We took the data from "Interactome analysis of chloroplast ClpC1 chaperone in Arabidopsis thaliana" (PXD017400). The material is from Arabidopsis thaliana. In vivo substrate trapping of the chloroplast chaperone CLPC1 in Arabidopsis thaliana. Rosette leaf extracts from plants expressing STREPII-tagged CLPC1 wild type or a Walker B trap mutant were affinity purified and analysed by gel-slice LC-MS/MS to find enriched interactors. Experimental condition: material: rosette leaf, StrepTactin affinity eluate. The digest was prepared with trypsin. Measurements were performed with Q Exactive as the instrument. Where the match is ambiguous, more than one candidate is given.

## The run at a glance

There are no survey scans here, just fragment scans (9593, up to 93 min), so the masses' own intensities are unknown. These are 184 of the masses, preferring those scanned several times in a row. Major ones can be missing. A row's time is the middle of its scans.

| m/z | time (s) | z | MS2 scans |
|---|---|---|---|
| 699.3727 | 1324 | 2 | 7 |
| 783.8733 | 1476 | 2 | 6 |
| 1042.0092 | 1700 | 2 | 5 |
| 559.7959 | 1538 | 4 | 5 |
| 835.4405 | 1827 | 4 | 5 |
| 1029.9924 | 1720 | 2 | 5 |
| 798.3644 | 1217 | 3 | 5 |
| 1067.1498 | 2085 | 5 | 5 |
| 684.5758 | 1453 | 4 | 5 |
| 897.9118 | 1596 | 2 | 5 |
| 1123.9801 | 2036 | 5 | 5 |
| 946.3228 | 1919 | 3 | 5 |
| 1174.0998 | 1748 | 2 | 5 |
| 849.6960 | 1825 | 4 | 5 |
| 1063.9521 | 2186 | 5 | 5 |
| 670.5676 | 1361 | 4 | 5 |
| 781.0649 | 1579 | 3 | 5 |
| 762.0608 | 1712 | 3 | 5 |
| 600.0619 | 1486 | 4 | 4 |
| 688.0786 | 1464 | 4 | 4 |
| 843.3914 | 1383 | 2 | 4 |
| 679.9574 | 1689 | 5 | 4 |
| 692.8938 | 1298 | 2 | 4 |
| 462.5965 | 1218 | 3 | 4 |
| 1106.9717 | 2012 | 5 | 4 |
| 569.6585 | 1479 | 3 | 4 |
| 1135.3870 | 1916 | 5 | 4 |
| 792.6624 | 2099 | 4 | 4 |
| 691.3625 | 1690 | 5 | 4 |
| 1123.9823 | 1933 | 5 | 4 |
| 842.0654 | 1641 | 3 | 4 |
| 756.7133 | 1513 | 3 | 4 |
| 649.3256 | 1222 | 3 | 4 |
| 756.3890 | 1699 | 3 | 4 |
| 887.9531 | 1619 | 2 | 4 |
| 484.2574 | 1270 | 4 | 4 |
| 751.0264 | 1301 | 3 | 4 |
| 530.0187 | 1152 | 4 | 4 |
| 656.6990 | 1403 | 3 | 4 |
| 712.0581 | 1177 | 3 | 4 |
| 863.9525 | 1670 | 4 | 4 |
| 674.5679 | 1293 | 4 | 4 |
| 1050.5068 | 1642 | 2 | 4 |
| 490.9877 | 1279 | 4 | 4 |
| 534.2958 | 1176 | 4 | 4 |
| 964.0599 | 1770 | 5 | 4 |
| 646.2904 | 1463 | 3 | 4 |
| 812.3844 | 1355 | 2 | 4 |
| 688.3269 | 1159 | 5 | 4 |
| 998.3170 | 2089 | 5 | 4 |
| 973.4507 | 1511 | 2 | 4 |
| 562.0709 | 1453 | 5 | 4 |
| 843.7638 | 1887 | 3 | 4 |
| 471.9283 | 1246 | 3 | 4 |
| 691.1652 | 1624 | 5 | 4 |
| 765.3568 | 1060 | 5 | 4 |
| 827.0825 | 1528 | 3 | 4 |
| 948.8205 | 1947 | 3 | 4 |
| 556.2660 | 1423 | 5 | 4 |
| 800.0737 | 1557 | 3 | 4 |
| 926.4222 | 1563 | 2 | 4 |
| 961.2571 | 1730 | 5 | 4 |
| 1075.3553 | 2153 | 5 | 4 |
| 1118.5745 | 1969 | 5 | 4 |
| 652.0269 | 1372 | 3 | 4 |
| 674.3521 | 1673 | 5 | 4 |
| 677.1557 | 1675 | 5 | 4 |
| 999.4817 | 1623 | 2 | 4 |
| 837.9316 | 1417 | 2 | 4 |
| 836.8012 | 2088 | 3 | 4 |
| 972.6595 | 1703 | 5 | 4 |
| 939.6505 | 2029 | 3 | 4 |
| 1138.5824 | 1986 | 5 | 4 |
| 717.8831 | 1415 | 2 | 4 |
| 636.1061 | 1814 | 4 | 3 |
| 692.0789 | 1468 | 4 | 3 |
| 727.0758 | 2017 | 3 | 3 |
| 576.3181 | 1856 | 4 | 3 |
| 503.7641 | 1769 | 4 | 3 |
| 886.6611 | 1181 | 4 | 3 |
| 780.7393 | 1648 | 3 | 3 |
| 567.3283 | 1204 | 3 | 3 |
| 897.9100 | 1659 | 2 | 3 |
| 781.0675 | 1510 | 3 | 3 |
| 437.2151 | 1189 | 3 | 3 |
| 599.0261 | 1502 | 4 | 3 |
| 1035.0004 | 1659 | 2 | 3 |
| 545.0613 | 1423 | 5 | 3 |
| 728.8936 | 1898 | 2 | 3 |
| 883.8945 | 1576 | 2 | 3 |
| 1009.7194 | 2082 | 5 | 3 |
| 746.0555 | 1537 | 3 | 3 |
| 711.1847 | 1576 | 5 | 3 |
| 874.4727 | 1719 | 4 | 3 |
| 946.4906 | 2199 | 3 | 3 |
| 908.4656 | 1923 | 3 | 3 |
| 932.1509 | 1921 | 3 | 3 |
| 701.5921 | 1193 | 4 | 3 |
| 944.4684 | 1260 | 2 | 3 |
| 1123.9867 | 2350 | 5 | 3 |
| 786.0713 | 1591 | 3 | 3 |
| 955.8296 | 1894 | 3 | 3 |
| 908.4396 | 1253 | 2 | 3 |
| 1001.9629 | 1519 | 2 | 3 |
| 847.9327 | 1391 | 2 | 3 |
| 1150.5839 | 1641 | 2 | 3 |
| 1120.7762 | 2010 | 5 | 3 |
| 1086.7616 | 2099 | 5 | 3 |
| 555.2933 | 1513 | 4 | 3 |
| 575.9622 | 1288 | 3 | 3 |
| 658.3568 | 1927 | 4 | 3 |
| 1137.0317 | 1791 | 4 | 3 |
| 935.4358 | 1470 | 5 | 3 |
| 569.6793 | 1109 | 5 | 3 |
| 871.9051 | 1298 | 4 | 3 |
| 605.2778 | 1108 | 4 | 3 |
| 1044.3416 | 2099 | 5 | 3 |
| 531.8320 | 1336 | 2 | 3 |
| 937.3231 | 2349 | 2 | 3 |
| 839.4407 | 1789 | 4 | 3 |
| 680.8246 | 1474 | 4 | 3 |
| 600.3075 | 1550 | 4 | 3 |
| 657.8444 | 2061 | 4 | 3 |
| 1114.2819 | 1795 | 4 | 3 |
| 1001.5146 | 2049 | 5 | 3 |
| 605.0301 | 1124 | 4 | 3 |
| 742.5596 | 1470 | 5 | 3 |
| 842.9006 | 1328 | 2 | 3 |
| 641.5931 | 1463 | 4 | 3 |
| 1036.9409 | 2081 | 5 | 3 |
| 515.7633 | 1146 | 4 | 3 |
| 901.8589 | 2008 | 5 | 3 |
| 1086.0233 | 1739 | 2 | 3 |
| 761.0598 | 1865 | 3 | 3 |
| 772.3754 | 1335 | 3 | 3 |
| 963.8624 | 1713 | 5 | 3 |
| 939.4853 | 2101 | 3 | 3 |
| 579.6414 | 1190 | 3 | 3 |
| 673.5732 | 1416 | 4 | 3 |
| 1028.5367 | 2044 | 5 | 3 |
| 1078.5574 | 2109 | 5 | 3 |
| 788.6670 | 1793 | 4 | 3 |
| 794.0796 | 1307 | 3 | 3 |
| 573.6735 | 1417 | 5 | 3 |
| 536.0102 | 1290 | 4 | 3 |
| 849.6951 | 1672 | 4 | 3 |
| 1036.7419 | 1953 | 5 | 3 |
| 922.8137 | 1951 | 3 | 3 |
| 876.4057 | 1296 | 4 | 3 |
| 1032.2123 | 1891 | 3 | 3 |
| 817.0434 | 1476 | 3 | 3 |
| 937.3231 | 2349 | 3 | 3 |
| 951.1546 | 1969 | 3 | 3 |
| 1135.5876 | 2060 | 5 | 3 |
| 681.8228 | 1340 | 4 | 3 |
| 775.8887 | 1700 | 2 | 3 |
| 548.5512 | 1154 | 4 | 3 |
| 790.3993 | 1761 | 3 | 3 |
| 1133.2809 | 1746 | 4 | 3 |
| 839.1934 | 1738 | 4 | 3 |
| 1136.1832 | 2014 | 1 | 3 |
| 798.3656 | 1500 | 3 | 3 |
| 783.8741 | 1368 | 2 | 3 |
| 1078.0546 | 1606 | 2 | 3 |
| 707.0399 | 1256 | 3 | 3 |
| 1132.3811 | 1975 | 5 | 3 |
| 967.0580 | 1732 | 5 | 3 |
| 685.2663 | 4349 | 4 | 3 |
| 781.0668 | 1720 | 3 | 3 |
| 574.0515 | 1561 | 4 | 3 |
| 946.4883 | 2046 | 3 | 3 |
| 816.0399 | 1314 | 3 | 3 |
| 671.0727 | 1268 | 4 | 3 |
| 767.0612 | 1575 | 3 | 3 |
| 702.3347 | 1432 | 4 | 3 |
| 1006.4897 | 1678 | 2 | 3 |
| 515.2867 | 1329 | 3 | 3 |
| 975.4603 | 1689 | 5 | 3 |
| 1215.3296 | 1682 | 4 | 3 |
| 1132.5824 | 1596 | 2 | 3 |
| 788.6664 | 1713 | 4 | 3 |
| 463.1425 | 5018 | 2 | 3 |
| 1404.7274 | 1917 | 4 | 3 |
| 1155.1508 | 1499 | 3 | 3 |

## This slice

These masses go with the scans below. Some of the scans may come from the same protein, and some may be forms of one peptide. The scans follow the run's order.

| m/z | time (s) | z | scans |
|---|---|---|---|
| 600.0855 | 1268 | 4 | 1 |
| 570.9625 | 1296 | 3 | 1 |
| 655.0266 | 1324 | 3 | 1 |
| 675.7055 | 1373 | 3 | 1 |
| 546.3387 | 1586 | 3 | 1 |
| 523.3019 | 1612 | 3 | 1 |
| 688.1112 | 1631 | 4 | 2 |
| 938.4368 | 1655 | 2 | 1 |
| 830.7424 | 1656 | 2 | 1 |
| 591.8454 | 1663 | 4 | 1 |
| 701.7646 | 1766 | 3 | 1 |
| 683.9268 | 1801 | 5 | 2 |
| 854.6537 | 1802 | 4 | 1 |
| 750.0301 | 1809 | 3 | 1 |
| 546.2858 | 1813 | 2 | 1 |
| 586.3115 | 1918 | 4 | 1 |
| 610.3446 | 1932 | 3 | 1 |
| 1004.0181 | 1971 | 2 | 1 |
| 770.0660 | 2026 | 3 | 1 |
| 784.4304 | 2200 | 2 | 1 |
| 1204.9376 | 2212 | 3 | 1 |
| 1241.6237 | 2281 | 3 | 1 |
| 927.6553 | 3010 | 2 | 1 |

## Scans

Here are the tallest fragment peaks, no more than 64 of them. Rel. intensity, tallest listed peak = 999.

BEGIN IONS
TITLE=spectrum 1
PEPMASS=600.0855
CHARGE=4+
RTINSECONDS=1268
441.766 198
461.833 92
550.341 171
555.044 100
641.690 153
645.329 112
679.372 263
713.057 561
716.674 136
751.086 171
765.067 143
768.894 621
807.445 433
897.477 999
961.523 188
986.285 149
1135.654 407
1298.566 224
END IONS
ID: FISKKPSPTFELSKQELYVR [probable, 90%]
From: NAD(P)H-quinone oxidoreductase subunit H, chloroplastic (ndhH, P56753)
Peak assignments:
ion	m/z
y4	550.341
y5	679.372
y18(3+)	713.057
y6	807.445
y15(2+)	897.477
y16(2+)	961.523
y9	1135.654

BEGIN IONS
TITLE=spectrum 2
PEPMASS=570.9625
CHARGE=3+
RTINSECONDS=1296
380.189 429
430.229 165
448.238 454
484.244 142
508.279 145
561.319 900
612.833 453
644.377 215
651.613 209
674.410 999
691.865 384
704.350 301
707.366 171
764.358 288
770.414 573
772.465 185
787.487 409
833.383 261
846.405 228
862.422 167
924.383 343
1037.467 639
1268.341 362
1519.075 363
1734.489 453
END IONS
ID: IHEPETGC(cam)LLIATEK [probable, 90%]
From: hypothetical protein (At3g29240, A0A384KBC8)
Peak assignments:
ion	m/z
b3	380.189
y4-H2O	430.229
y4	448.238
y5	561.319
y6	674.410
b7	764.358
y7	787.487
b8	924.383
b9	1037.467

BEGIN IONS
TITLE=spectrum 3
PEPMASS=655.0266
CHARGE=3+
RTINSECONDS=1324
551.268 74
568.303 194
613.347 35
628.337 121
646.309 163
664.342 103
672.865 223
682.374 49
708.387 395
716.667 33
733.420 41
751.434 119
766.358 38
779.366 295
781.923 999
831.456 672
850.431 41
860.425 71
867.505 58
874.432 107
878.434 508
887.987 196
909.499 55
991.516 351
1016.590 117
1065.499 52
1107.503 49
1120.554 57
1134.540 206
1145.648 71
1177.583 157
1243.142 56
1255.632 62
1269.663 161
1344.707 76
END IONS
ID: TSIVFAAQEHKGTSVLFK [confident, 99%]
From: Arogenate dehydratase 4, chloroplastic (ADT4, O22241) (or a close relative)
Peak assignments:
ion	m/z
y11-H2O(2+)	628.337
y12(2+)	672.865
y13(2+)	708.387
y7-H2O	733.420
y7	751.434
y14(2+)	781.923
y15(2+)	831.456
y16(2+)	887.987
y9	1016.590
y10	1145.648
b12	1269.663
y12	1344.707

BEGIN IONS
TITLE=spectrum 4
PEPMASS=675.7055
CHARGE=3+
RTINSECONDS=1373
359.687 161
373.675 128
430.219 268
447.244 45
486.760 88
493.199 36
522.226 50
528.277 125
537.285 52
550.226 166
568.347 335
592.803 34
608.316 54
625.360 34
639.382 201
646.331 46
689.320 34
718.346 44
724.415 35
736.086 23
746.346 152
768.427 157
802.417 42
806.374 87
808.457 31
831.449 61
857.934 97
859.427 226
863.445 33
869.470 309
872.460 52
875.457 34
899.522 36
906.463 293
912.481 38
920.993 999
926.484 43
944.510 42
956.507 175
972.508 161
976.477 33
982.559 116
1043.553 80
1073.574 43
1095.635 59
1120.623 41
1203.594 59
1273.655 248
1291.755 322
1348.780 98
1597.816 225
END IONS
ID: IAPE(cam)EHPVLLTEAPLNPK [unlikely, 30%]; else IAPEE(cam)HPVLLTEAPLNPK [unlikely, 30%]; else IAPEEH(cam)PVLLTEAPLNPK [unlikely, 15%]
The peaks do not settle the modification site.
From: Actin-2 (ACT2, Q96292) (or a close relative), if the peptide is right
Peak assignments (best match):
ion	m/z
PE(cam)EH internal	550.226
y5	568.347
y6	639.382
PE(cam)EHPV internal	746.346
y7	768.427
y15-H2O(2+)	863.445
y8	869.470
y15(2+)	872.460
y16-NH3(2+)	912.481
y16(2+)	920.993
y17(2+)	956.507
y9	982.559
b9	1043.553
y10	1095.635
y12	1291.755

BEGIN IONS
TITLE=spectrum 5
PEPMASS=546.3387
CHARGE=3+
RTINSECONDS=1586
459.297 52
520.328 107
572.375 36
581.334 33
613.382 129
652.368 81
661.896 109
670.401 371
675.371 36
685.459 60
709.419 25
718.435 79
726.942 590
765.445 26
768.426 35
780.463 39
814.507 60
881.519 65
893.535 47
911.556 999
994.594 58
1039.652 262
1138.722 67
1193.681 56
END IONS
ID: AILNSVKPELLQALK [confident, 99%]
From: ATP synthase subunit alpha, mitochondrial (ATPA, P92549)
Peak assignments:
ion	m/z
y4	459.297
y9(2+)	520.328
y5	572.375
b6-NH3	581.334
y11(2+)	613.382
PELLQA internal	652.368
y12-NH3(2+)	661.896
y12(2+)	670.401
y6	685.459
b7-NH3	709.419
y13-NH3(2+)	718.435
y13(2+)	726.942
y7	814.507
y8-H2O	893.535
y8	911.556
y9	1039.652
y10	1138.722

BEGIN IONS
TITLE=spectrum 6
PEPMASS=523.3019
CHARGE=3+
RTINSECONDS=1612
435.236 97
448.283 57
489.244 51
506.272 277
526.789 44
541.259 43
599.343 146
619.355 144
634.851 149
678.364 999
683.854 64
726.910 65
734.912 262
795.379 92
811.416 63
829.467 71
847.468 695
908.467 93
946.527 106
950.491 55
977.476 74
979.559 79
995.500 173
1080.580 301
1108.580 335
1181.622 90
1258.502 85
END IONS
ID: VLSAFAFRDISLTK [probable, 90%]
From: Arogenate dehydratase 4, chloroplastic (ADT4, O22241) (or a close relative)
Peak assignments:
ion	m/z
y4	448.283
y10(2+)	599.343
y11(2+)	634.851
y12(2+)	678.364
y13(2+)	734.912
y8	979.559

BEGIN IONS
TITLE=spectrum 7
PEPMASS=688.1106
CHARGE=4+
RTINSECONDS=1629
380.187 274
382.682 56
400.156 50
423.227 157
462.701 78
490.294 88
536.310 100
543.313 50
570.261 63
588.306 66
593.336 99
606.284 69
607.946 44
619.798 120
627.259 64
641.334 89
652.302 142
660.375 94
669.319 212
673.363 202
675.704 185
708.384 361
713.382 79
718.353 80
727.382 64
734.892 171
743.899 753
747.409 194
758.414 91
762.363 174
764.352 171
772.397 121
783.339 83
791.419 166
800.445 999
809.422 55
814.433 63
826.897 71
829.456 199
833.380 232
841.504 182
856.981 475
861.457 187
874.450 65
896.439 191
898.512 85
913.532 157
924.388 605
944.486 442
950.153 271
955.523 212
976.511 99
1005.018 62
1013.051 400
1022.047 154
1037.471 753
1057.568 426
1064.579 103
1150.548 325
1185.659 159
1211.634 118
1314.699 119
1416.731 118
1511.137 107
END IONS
Compared with scan 2, this peptide measures about 1038.55 Da heavier. Shared peaks include scan 2's b3, b7, b8 and b9.
ID: IHEPETGC(cam)LLIATEKLDGVHIFEK [confident, 99%]
From: hypothetical protein (At3g29240, A0A384KBC8)
Peak assignments:
ion	m/z
b3	380.187
b7(2+)	382.682
y3	423.227
b8(2+)	462.701
y4	536.310
y10(2+)	593.336
b5	606.284
y5	673.363
y12(2+)	708.384
b13(2+)	718.353
y13-H2O(2+)	734.892
y13(2+)	743.899
y20(3+)	758.414
b7	764.352
y14(2+)	800.445
y7	829.456
y15(2+)	856.981
y16(2+)	913.532
b8	924.388
y8	944.486
y18-H2O(2+)	1013.051
y18(2+)	1022.047
b9	1037.471
y9	1057.568
b10	1150.548
y10	1185.659
y11	1314.699

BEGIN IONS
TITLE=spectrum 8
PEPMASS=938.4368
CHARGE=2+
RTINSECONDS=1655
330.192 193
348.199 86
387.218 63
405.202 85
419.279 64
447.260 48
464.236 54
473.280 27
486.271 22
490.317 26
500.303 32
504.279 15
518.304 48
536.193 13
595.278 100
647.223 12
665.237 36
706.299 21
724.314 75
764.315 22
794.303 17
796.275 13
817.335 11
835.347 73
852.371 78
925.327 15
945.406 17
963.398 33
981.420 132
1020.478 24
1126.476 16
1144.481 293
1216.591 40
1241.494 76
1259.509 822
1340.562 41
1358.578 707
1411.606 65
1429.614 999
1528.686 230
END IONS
ID: LSFVAVDYEQEMETSK [confident, 99%]
From: Actin-2 (ACT2, Q96292) (or a close relative)
Peak assignments:
ion	m/z
b4	447.260
y4	464.236
y5	595.278
y6	724.314
y7-NH3	835.347
y7	852.371
y8	981.420
y9-H2O	1126.476
y9	1144.481
y10-H2O	1241.494
y10	1259.509
y11-H2O	1340.562
y11	1358.578
y12-H2O	1411.606
y12	1429.614
y13	1528.686

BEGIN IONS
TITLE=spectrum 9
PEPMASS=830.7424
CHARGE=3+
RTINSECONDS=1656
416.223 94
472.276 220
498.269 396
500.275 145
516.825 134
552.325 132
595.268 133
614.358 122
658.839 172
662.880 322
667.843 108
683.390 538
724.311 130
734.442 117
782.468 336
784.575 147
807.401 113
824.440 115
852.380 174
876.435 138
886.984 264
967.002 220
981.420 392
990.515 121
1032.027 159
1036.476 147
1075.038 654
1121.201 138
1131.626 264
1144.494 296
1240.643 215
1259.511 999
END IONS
ID: DIKEKLSFVAVDYEQEMETSK via the M+1 peak [probable, 90%]
From: Actin-2 (ACT2, Q96292) (or a close relative)
Peak assignments:
ion	m/z
y5	595.268
b5	614.358
y6	724.311
y7	852.380
y8	981.420
b10	1131.626
y9	1144.494
y10	1259.511

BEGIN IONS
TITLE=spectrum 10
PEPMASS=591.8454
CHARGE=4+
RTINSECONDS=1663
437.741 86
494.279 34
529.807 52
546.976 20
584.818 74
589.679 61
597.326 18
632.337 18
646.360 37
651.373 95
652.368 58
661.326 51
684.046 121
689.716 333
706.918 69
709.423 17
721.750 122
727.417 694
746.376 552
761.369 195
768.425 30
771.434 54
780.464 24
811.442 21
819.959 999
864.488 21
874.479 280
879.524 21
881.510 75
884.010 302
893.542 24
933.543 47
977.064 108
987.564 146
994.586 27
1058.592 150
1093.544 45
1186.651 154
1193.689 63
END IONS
Compared with scan 5, the neutral mass is about 727.36 Da heavier. Moved by the same mass, divided by the ion's charge: that scan's y4 to 1186.651 (y11 here), y9(2+) to 884.010 (y16(2+) here), y11(2+) to 977.064 (y18(2+) here).
ID: AILNSVKPELLQALKGGLTNER [confident, 99%]
From: ATP synthase subunit alpha, mitochondrial (ATPA, P92549)
Peak assignments:
ion	m/z
y8(2+)	437.741
y9(2+)	494.279
y10(2+)	529.807
y15(3+)	546.976
y11-H2O(2+)	584.818
y16(3+)	589.679
y5	632.337
PELLQA internal	652.368
y19(3+)	689.716
y13(2+)	706.918
b7-NH3	709.423
y20(3+)	727.417
y7	746.376
y14(2+)	771.434
y15-NH3(2+)	811.442
y15(2+)	819.959
y8	874.479
y16(2+)	884.010
y17(2+)	933.543
y18(2+)	977.064
y9	987.564
y10	1058.592
y11	1186.651

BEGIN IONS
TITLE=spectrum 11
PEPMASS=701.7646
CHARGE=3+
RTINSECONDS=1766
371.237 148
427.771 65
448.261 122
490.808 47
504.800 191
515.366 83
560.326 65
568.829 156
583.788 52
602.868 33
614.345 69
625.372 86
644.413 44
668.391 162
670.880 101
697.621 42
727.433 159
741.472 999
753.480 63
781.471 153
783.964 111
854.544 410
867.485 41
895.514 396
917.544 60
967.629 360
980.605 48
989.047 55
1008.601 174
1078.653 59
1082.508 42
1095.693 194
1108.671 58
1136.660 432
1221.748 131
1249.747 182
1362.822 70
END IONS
ID: IRPPGFINLQILPELVKR [confident, 99%]
From: NAD(P)H-quinone oxidoreductase subunit H, chloroplastic (ndhH, P56753)
Peak assignments:
ion	m/z
y6(2+)	371.237
y7(2+)	427.771
b8(2+)	448.261
b9(2+)	504.800
y4	515.366
b10-NH3(2+)	560.326
b10(2+)	568.829
b11(2+)	625.372
y5	644.413
b6	668.391
y6	741.472
a7	753.480
b7	781.471
y7	854.544
b8	895.514
y16(2+)	917.544
y8	967.629
a9	980.605
b9	1008.601
y9-NH3	1078.653
y9	1095.693
b10	1136.660
a11	1221.748
b11	1249.747
b12	1362.822

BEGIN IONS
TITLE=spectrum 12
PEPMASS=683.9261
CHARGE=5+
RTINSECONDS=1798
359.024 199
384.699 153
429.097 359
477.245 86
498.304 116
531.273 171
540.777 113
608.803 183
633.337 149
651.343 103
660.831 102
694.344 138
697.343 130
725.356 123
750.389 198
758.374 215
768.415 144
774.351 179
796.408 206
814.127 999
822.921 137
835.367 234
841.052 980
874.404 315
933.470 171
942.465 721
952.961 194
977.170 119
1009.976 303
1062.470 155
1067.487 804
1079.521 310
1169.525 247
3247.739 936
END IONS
ID: YPIEHGVVSNWDDMEKIWHHTFYNELR [probable, 90%]
From: Actin-2 (ACT2, Q96292) (or a close relative)
Peak assignments:
ion	m/z
PIEH internal	477.245
y9(2+)	608.803
PIEHGV internal	633.337
y5	694.344
b6	697.343
y11(2+)	758.374
b7	796.408
y19(3+)	841.052
y7	942.465
y15(2+)	1009.976
y16(2+)	1067.487
y8	1079.521

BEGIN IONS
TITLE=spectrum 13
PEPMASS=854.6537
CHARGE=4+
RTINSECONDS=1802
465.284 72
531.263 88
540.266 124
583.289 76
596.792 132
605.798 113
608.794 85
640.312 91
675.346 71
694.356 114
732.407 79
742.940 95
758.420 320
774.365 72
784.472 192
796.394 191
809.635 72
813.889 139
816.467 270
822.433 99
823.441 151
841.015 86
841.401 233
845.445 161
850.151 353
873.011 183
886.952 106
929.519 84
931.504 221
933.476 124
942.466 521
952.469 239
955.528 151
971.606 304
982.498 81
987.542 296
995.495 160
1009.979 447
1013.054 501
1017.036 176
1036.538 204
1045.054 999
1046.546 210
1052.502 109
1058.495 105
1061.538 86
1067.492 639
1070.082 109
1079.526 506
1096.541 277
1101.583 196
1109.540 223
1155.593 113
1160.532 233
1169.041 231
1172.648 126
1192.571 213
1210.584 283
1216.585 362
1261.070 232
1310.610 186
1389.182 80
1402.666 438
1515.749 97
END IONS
Same neutral mass as scan 12, in a different charge state and at about the same time. Shared peaks include that scan's b7, y5, y7, y8, y9(2+), y15(2+) and y16(2+).
ID: YPIEHGVVSNWDDMEKIWHHTFYNELR [confident, 99%]
From: Actin-2 (ACT2, Q96292) (or a close relative)
Peak assignments:
ion	m/z
y8-H2O(2+)	531.263
y8(2+)	540.266
y9(2+)	608.794
b5	640.312
y5	694.356
b7	796.394
y26(4+)	813.889
y12(2+)	822.433
prec-H2O(4+)	850.151
y13(2+)	886.952
y7	942.466
y14(2+)	952.469
b9	982.498
y15(2+)	1009.979
y25(3+)	1052.502
y16-H2O(2+)	1058.495
y16(2+)	1067.492
y8	1079.526
b10	1096.541
y17(2+)	1160.532
b19(2+)	1169.041
y9	1216.585
y19(2+)	1261.070
y20(2+)	1310.610
y10	1402.666
y11	1515.749

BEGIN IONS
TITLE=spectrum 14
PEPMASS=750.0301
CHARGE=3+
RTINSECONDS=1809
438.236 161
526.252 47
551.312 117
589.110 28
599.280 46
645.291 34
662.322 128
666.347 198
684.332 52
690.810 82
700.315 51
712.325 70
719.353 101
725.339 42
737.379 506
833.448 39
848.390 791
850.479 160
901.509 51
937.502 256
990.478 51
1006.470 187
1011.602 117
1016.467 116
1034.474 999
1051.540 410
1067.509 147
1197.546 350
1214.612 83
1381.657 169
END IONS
ID: NAHPELGEWYNSLADLYQK [confident, 99%]
From: 26S proteasome non-ATPase regulatory subunit 13 homolog B (RPN9B, Q8GYA6)
Peak assignments:
ion	m/z
y3	438.236
PELGE internal	526.252
y4	551.312
b10(2+)	599.280
b6-NH3	645.291
b6	662.322
y5	666.347
b12-H2O(2+)	690.810
b7	719.353
y6	737.379
y7-NH3	833.448
b8	848.390
y7	850.479
y8	937.502
a9	1006.470
b9-H2O	1016.467
b9	1034.474
y9	1051.540
y18(2+)	1067.509
b10	1197.546
y10	1214.612

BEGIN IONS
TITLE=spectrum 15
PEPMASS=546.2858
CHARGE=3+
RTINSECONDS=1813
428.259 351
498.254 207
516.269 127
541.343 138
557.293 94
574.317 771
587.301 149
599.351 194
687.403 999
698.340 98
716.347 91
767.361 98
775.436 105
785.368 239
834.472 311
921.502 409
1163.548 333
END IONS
ID: TLTAEAESFLKEGIQ [probable, 90%]
From: ATP synthase subunit alpha, chloroplastic (atpA, P56757)
Peak assignments:
ion	m/z
b5-H2O	498.254
b5	516.269
y5-NH3	557.293
y5	574.317
b6	587.301
y6	687.403
b7-H2O	698.340
b7	716.347
b8-H2O	785.368
y7	834.472
y8	921.502

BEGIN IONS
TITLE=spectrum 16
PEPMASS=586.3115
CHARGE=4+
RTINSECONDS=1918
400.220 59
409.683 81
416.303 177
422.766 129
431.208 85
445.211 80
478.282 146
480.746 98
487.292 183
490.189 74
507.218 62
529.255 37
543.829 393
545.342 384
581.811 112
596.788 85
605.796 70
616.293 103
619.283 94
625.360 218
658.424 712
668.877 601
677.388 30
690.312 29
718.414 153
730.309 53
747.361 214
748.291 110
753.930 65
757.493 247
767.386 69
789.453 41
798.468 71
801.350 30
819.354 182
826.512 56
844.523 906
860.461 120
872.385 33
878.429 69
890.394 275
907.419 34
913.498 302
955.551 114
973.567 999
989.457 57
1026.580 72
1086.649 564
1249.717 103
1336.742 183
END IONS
ID: QYSEKEAAVSYLESVIEKLR [confident, 99%]
From: 26S proteasome non-ATPase regulatory subunit 13 homolog A (RPN9A, Q8RWF0)
Peak assignments:
ion	m/z
KEAA internal	400.220
b7-H2O(2+)	409.683
y3	416.303
y7(2+)	422.766
b8-H2O(2+)	445.211
y8-H2O(2+)	478.282
y8(2+)	487.292
b4-H2O	490.189
y9(2+)	543.829
y4	545.342
prec-H2O(4+)	581.811
y10(2+)	625.360
y5	658.424
y11(2+)	668.877
y12(2+)	718.414
y13(2+)	753.930
y6	757.493
y14(2+)	789.453
b7-NH3	819.354
y7-H2O	826.512
y7	844.523
b8-NH3	890.394
b8	907.419
y8-H2O	955.551
y8	973.567
b9-NH3	989.457
y9	1086.649
y10	1249.717
y11	1336.742

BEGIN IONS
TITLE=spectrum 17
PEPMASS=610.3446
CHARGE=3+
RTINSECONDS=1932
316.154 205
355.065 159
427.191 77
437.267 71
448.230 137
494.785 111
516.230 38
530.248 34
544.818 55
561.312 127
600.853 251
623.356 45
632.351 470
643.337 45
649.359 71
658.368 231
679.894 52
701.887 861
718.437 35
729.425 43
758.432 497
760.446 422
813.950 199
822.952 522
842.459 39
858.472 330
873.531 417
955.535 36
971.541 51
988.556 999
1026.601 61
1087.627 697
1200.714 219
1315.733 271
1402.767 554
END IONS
ID: LAEISDLVDLKAIWSR [confident, 99%]
From: NAD(P)-binding Rossmann-fold superfamily protein (At3g20790, A0A384L043)
Peak assignments:
ion	m/z
y7(2+)	437.267
y3	448.230
y8(2+)	494.785
y4	561.312
y10(2+)	600.853
y5	632.351
y11-H2O(2+)	649.359
y11(2+)	658.368
y12(2+)	701.887
y13(2+)	758.432
y6	760.446
y14-H2O(2+)	813.950
y14(2+)	822.952
y15(2+)	858.472
y7	873.531
y8-NH3	971.541
y8	988.556
y9	1087.627
y10	1200.714
y11	1315.733
y12	1402.767

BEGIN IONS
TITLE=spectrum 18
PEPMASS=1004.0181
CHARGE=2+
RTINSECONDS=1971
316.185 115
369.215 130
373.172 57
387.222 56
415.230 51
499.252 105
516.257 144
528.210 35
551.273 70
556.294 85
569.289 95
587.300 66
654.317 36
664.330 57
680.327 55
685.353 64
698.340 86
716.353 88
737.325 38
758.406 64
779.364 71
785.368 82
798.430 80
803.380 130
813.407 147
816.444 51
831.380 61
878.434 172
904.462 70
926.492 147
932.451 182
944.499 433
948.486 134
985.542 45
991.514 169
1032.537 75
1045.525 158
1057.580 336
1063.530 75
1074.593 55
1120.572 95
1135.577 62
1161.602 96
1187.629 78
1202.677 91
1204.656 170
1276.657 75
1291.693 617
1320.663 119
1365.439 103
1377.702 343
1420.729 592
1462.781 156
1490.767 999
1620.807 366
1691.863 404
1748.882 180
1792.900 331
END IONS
Compared with scan 15, this peptide measures about 370.19 Da heavier. The peaks in common include scan 15's b5, b6 and b7. Moved by the same mass: that scan's y5 to 944.499 (y8 here), y6 to 1057.580 (y9 here), y7 to 1204.656 (y10 here), y8 to 1291.693 (y11 here).
ID: TLTAEAESFLKEGIQEQL [confident, 99%]
From: ATP synthase subunit alpha, chloroplastic (atpA, P56757)
Peak assignments:
ion	m/z
b3	316.185
b4-H2O	369.215
TAEA internal	373.172
b4	387.222
y4-H2O	499.252
b5	516.257
b6-H2O	569.289
b6	587.300
b7-H2O	698.340
b7	716.353
b8-H2O	785.368
b8	803.380
y8-H2O	926.492
b9-H2O	932.451
y8	944.499
b10-H2O	1045.525
y9	1057.580
b10	1063.530
y10-NH3	1187.629
y10	1204.656
y11	1291.693
b12	1320.663
b13	1377.702
y12	1420.729
a14	1462.781
b14	1490.767
y14	1620.807
y15	1691.863
y16	1792.900

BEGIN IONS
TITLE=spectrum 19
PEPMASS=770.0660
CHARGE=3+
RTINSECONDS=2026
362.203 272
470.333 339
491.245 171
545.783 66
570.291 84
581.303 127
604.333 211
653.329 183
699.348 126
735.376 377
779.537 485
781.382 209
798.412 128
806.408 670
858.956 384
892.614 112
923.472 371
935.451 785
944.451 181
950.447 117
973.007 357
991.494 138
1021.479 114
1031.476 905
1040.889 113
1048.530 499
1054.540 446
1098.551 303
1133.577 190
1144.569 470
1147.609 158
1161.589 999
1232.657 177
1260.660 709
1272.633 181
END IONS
ID: LSYVEGARDVAVLEAMLESGAK [confident, 99%]
From: NAD(P)-binding Rossmann-fold superfamily protein (At3g20790, A0A384L043)
Peak assignments:
ion	m/z
y4	362.203
y5	491.245
b10(2+)	545.783
b11(2+)	581.303
y6	604.333
y7	735.376
y8	806.408
y17(2+)	858.956
y18(2+)	923.472
y9	935.451
y19(2+)	973.007
b9	991.494
y10	1048.530
y20(2+)	1054.540
b11-NH3	1144.569
y11	1147.609
b11	1161.589
a12	1232.657
b12	1260.660

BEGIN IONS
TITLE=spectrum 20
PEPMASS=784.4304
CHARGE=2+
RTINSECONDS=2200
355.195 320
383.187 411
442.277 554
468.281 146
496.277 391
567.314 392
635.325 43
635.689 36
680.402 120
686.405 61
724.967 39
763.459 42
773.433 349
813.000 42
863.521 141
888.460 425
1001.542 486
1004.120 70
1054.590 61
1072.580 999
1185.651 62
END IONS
ID: (pyro)-QTGLIAIDSMIPIGR [confident, 99%]
From: ATP synthase subunit alpha, chloroplastic (atpA, P56757)
Peak assignments:
ion	m/z
a4	355.195
b4	383.187
y4	442.277
a5	468.281
b5	496.277
b6	567.314
b7	680.402
y6	686.405
y7	773.433
y8	888.460
y9	1001.542
y10	1072.580
y11	1185.651

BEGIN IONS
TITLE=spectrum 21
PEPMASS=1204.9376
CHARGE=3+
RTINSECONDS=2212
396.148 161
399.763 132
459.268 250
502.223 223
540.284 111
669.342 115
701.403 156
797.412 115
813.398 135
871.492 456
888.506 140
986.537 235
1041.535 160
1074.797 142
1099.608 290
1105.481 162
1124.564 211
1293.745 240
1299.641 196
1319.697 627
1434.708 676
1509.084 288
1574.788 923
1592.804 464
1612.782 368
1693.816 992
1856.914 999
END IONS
ID: QSQSAPLTVEEQIMTIYTGTN(deam)GYLDGLEIGQVR [probable, 90%]
From: ATP synthase subunit alpha, chloroplastic (atpA, P56757)
Peak assignments:
ion	m/z
y4	459.268
b5	502.223
PLTVEE internal	669.342
y6	701.403
b8	813.398
y8	871.492
y9	986.537
b10	1041.535
y10	1099.608
y12	1319.697
y13	1434.708
y15-H2O	1574.788
y15	1592.804
y16	1693.816
y17	1856.914

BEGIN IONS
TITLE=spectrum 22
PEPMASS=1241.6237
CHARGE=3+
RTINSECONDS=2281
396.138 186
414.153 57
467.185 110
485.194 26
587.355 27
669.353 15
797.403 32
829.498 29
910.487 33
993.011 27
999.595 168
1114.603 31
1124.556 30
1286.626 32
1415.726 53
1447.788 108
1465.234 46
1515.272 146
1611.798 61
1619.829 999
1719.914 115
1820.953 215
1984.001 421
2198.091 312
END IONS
ID: (pyro)-QSQSAPLTVEEQIMTIYTGTNGYLDGLEIGQVRK [probable, 90%]
From: ATP synthase subunit alpha, chloroplastic (atpA, P56757)
Peak assignments:
ion	m/z
b5-H2O	467.185
b5	485.194
y5	587.355
y7	829.498
y9	999.595
y10	1114.603
y13	1447.788
y29(2+)	1619.829
y16	1719.914
y17	1820.953
y18	1984.001

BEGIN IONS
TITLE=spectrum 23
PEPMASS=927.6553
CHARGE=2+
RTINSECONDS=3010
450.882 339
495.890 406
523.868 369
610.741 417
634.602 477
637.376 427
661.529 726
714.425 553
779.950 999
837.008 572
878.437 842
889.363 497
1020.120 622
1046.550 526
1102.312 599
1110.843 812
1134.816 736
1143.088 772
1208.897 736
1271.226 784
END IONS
ID: unidentified

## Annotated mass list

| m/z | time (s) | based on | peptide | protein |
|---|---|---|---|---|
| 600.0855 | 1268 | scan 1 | FISKKPSPTFELSKQELYVR | ndhH |
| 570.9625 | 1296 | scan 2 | IHEPETGC(cam)LLIATEK | hypothetical protein (A0A384KBC8) |
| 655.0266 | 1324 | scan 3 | TSIVFAAQEHKGTSVLFK | ADT4 (or a close relative) |
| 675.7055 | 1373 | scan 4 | IAPE(cam)EHPVLLTEAPLNPK (only a guess) | ACT2 (or a close relative), if the peptide is right |
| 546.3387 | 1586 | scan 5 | AILNSVKPELLQALK | ATPA |
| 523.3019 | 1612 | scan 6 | VLSAFAFRDISLTK | ADT4 (or a close relative) |
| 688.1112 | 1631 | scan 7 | IHEPETGC(cam)LLIATEKLDGVHIFEK | hypothetical protein (A0A384KBC8) |
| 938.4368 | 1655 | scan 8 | LSFVAVDYEQEMETSK | ACT2 (or a close relative) |
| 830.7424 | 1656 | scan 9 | DIKEKLSFVAVDYEQEMETSK via the M+1 peak | ACT2 (or a close relative) |
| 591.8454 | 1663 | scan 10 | AILNSVKPELLQALKGGLTNER | ATPA |
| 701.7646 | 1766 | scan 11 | IRPPGFINLQILPELVKR | ndhH |
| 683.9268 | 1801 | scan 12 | YPIEHGVVSNWDDMEKIWHHTFYNELR | ACT2 (or a close relative) |
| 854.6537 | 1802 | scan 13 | YPIEHGVVSNWDDMEKIWHHTFYNELR | ACT2 (or a close relative) |
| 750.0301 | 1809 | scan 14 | NAHPELGEWYNSLADLYQK | RPN9B |
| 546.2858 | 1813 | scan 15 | TLTAEAESFLKEGIQ | atpA |
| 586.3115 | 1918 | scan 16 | QYSEKEAAVSYLESVIEKLR | RPN9A |
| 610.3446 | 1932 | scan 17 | LAEISDLVDLKAIWSR | NAD(P)-binding Rossmann-fold superfamily protein (A0A384L043) |
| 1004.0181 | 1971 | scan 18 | TLTAEAESFLKEGIQEQL | atpA |
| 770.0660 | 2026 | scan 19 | LSYVEGARDVAVLEAMLESGAK | NAD(P)-binding Rossmann-fold superfamily protein (A0A384L043) |
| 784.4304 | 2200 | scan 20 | (pyro)-QTGLIAIDSMIPIGR | atpA |
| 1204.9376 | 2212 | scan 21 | QSQSAPLTVEEQIMTIYTGTN(deam)GYLDGLEIGQVR | atpA |
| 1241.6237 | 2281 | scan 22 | (pyro)-QSQSAPLTVEEQIMTIYTGTNGYLDGLEIGQVRK | atpA |
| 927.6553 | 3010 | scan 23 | unknown | - |

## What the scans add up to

- Scans 1 and 11: 2 peptides of NAD(P)H-quinone oxidoreductase subunit H, chloroplastic (ndhH, P56753). These scans cover residues 310-329 and 354-371 of its 393 residues.
- Scans 2 and 7: 2 peptides of hypothetical protein (At3g29240, A0A384KBC8). These scans cover residues 128-151 of its 317 residues.
- Scans 3 and 6: 2 peptides of Arogenate dehydratase 4, chloroplastic (ADT4, O22241). These scans cover residues 316-347 of its 424 residues. Each could also come from a close relative.
- Scans 5 and 10: 2 peptides of ATP synthase subunit alpha, mitochondrial (ATPA, P92549). These scans cover residues 470-491 of its 507 residues.
- Scans 8, 9, 12 and 13: 3 peptides of Actin-2 (ACT2, Q96292). These scans cover residues 71-97 and 213-233 of its 377 residues. Each could also come from a close relative. Scan 4 may belong here too.
- Scans 15, 18, 20, 21 and 22: 5 peptides of ATP synthase subunit alpha, chloroplastic (atpA, P56757). These scans cover residues 148-162, 423-456 and 481-498 of its 507 residues.
- Scans 17 and 19: 2 peptides of NAD(P)-binding Rossmann-fold superfamily protein (At3g20790, A0A384L043). These scans cover residues 26-41 and 324-345 of its 355 residues.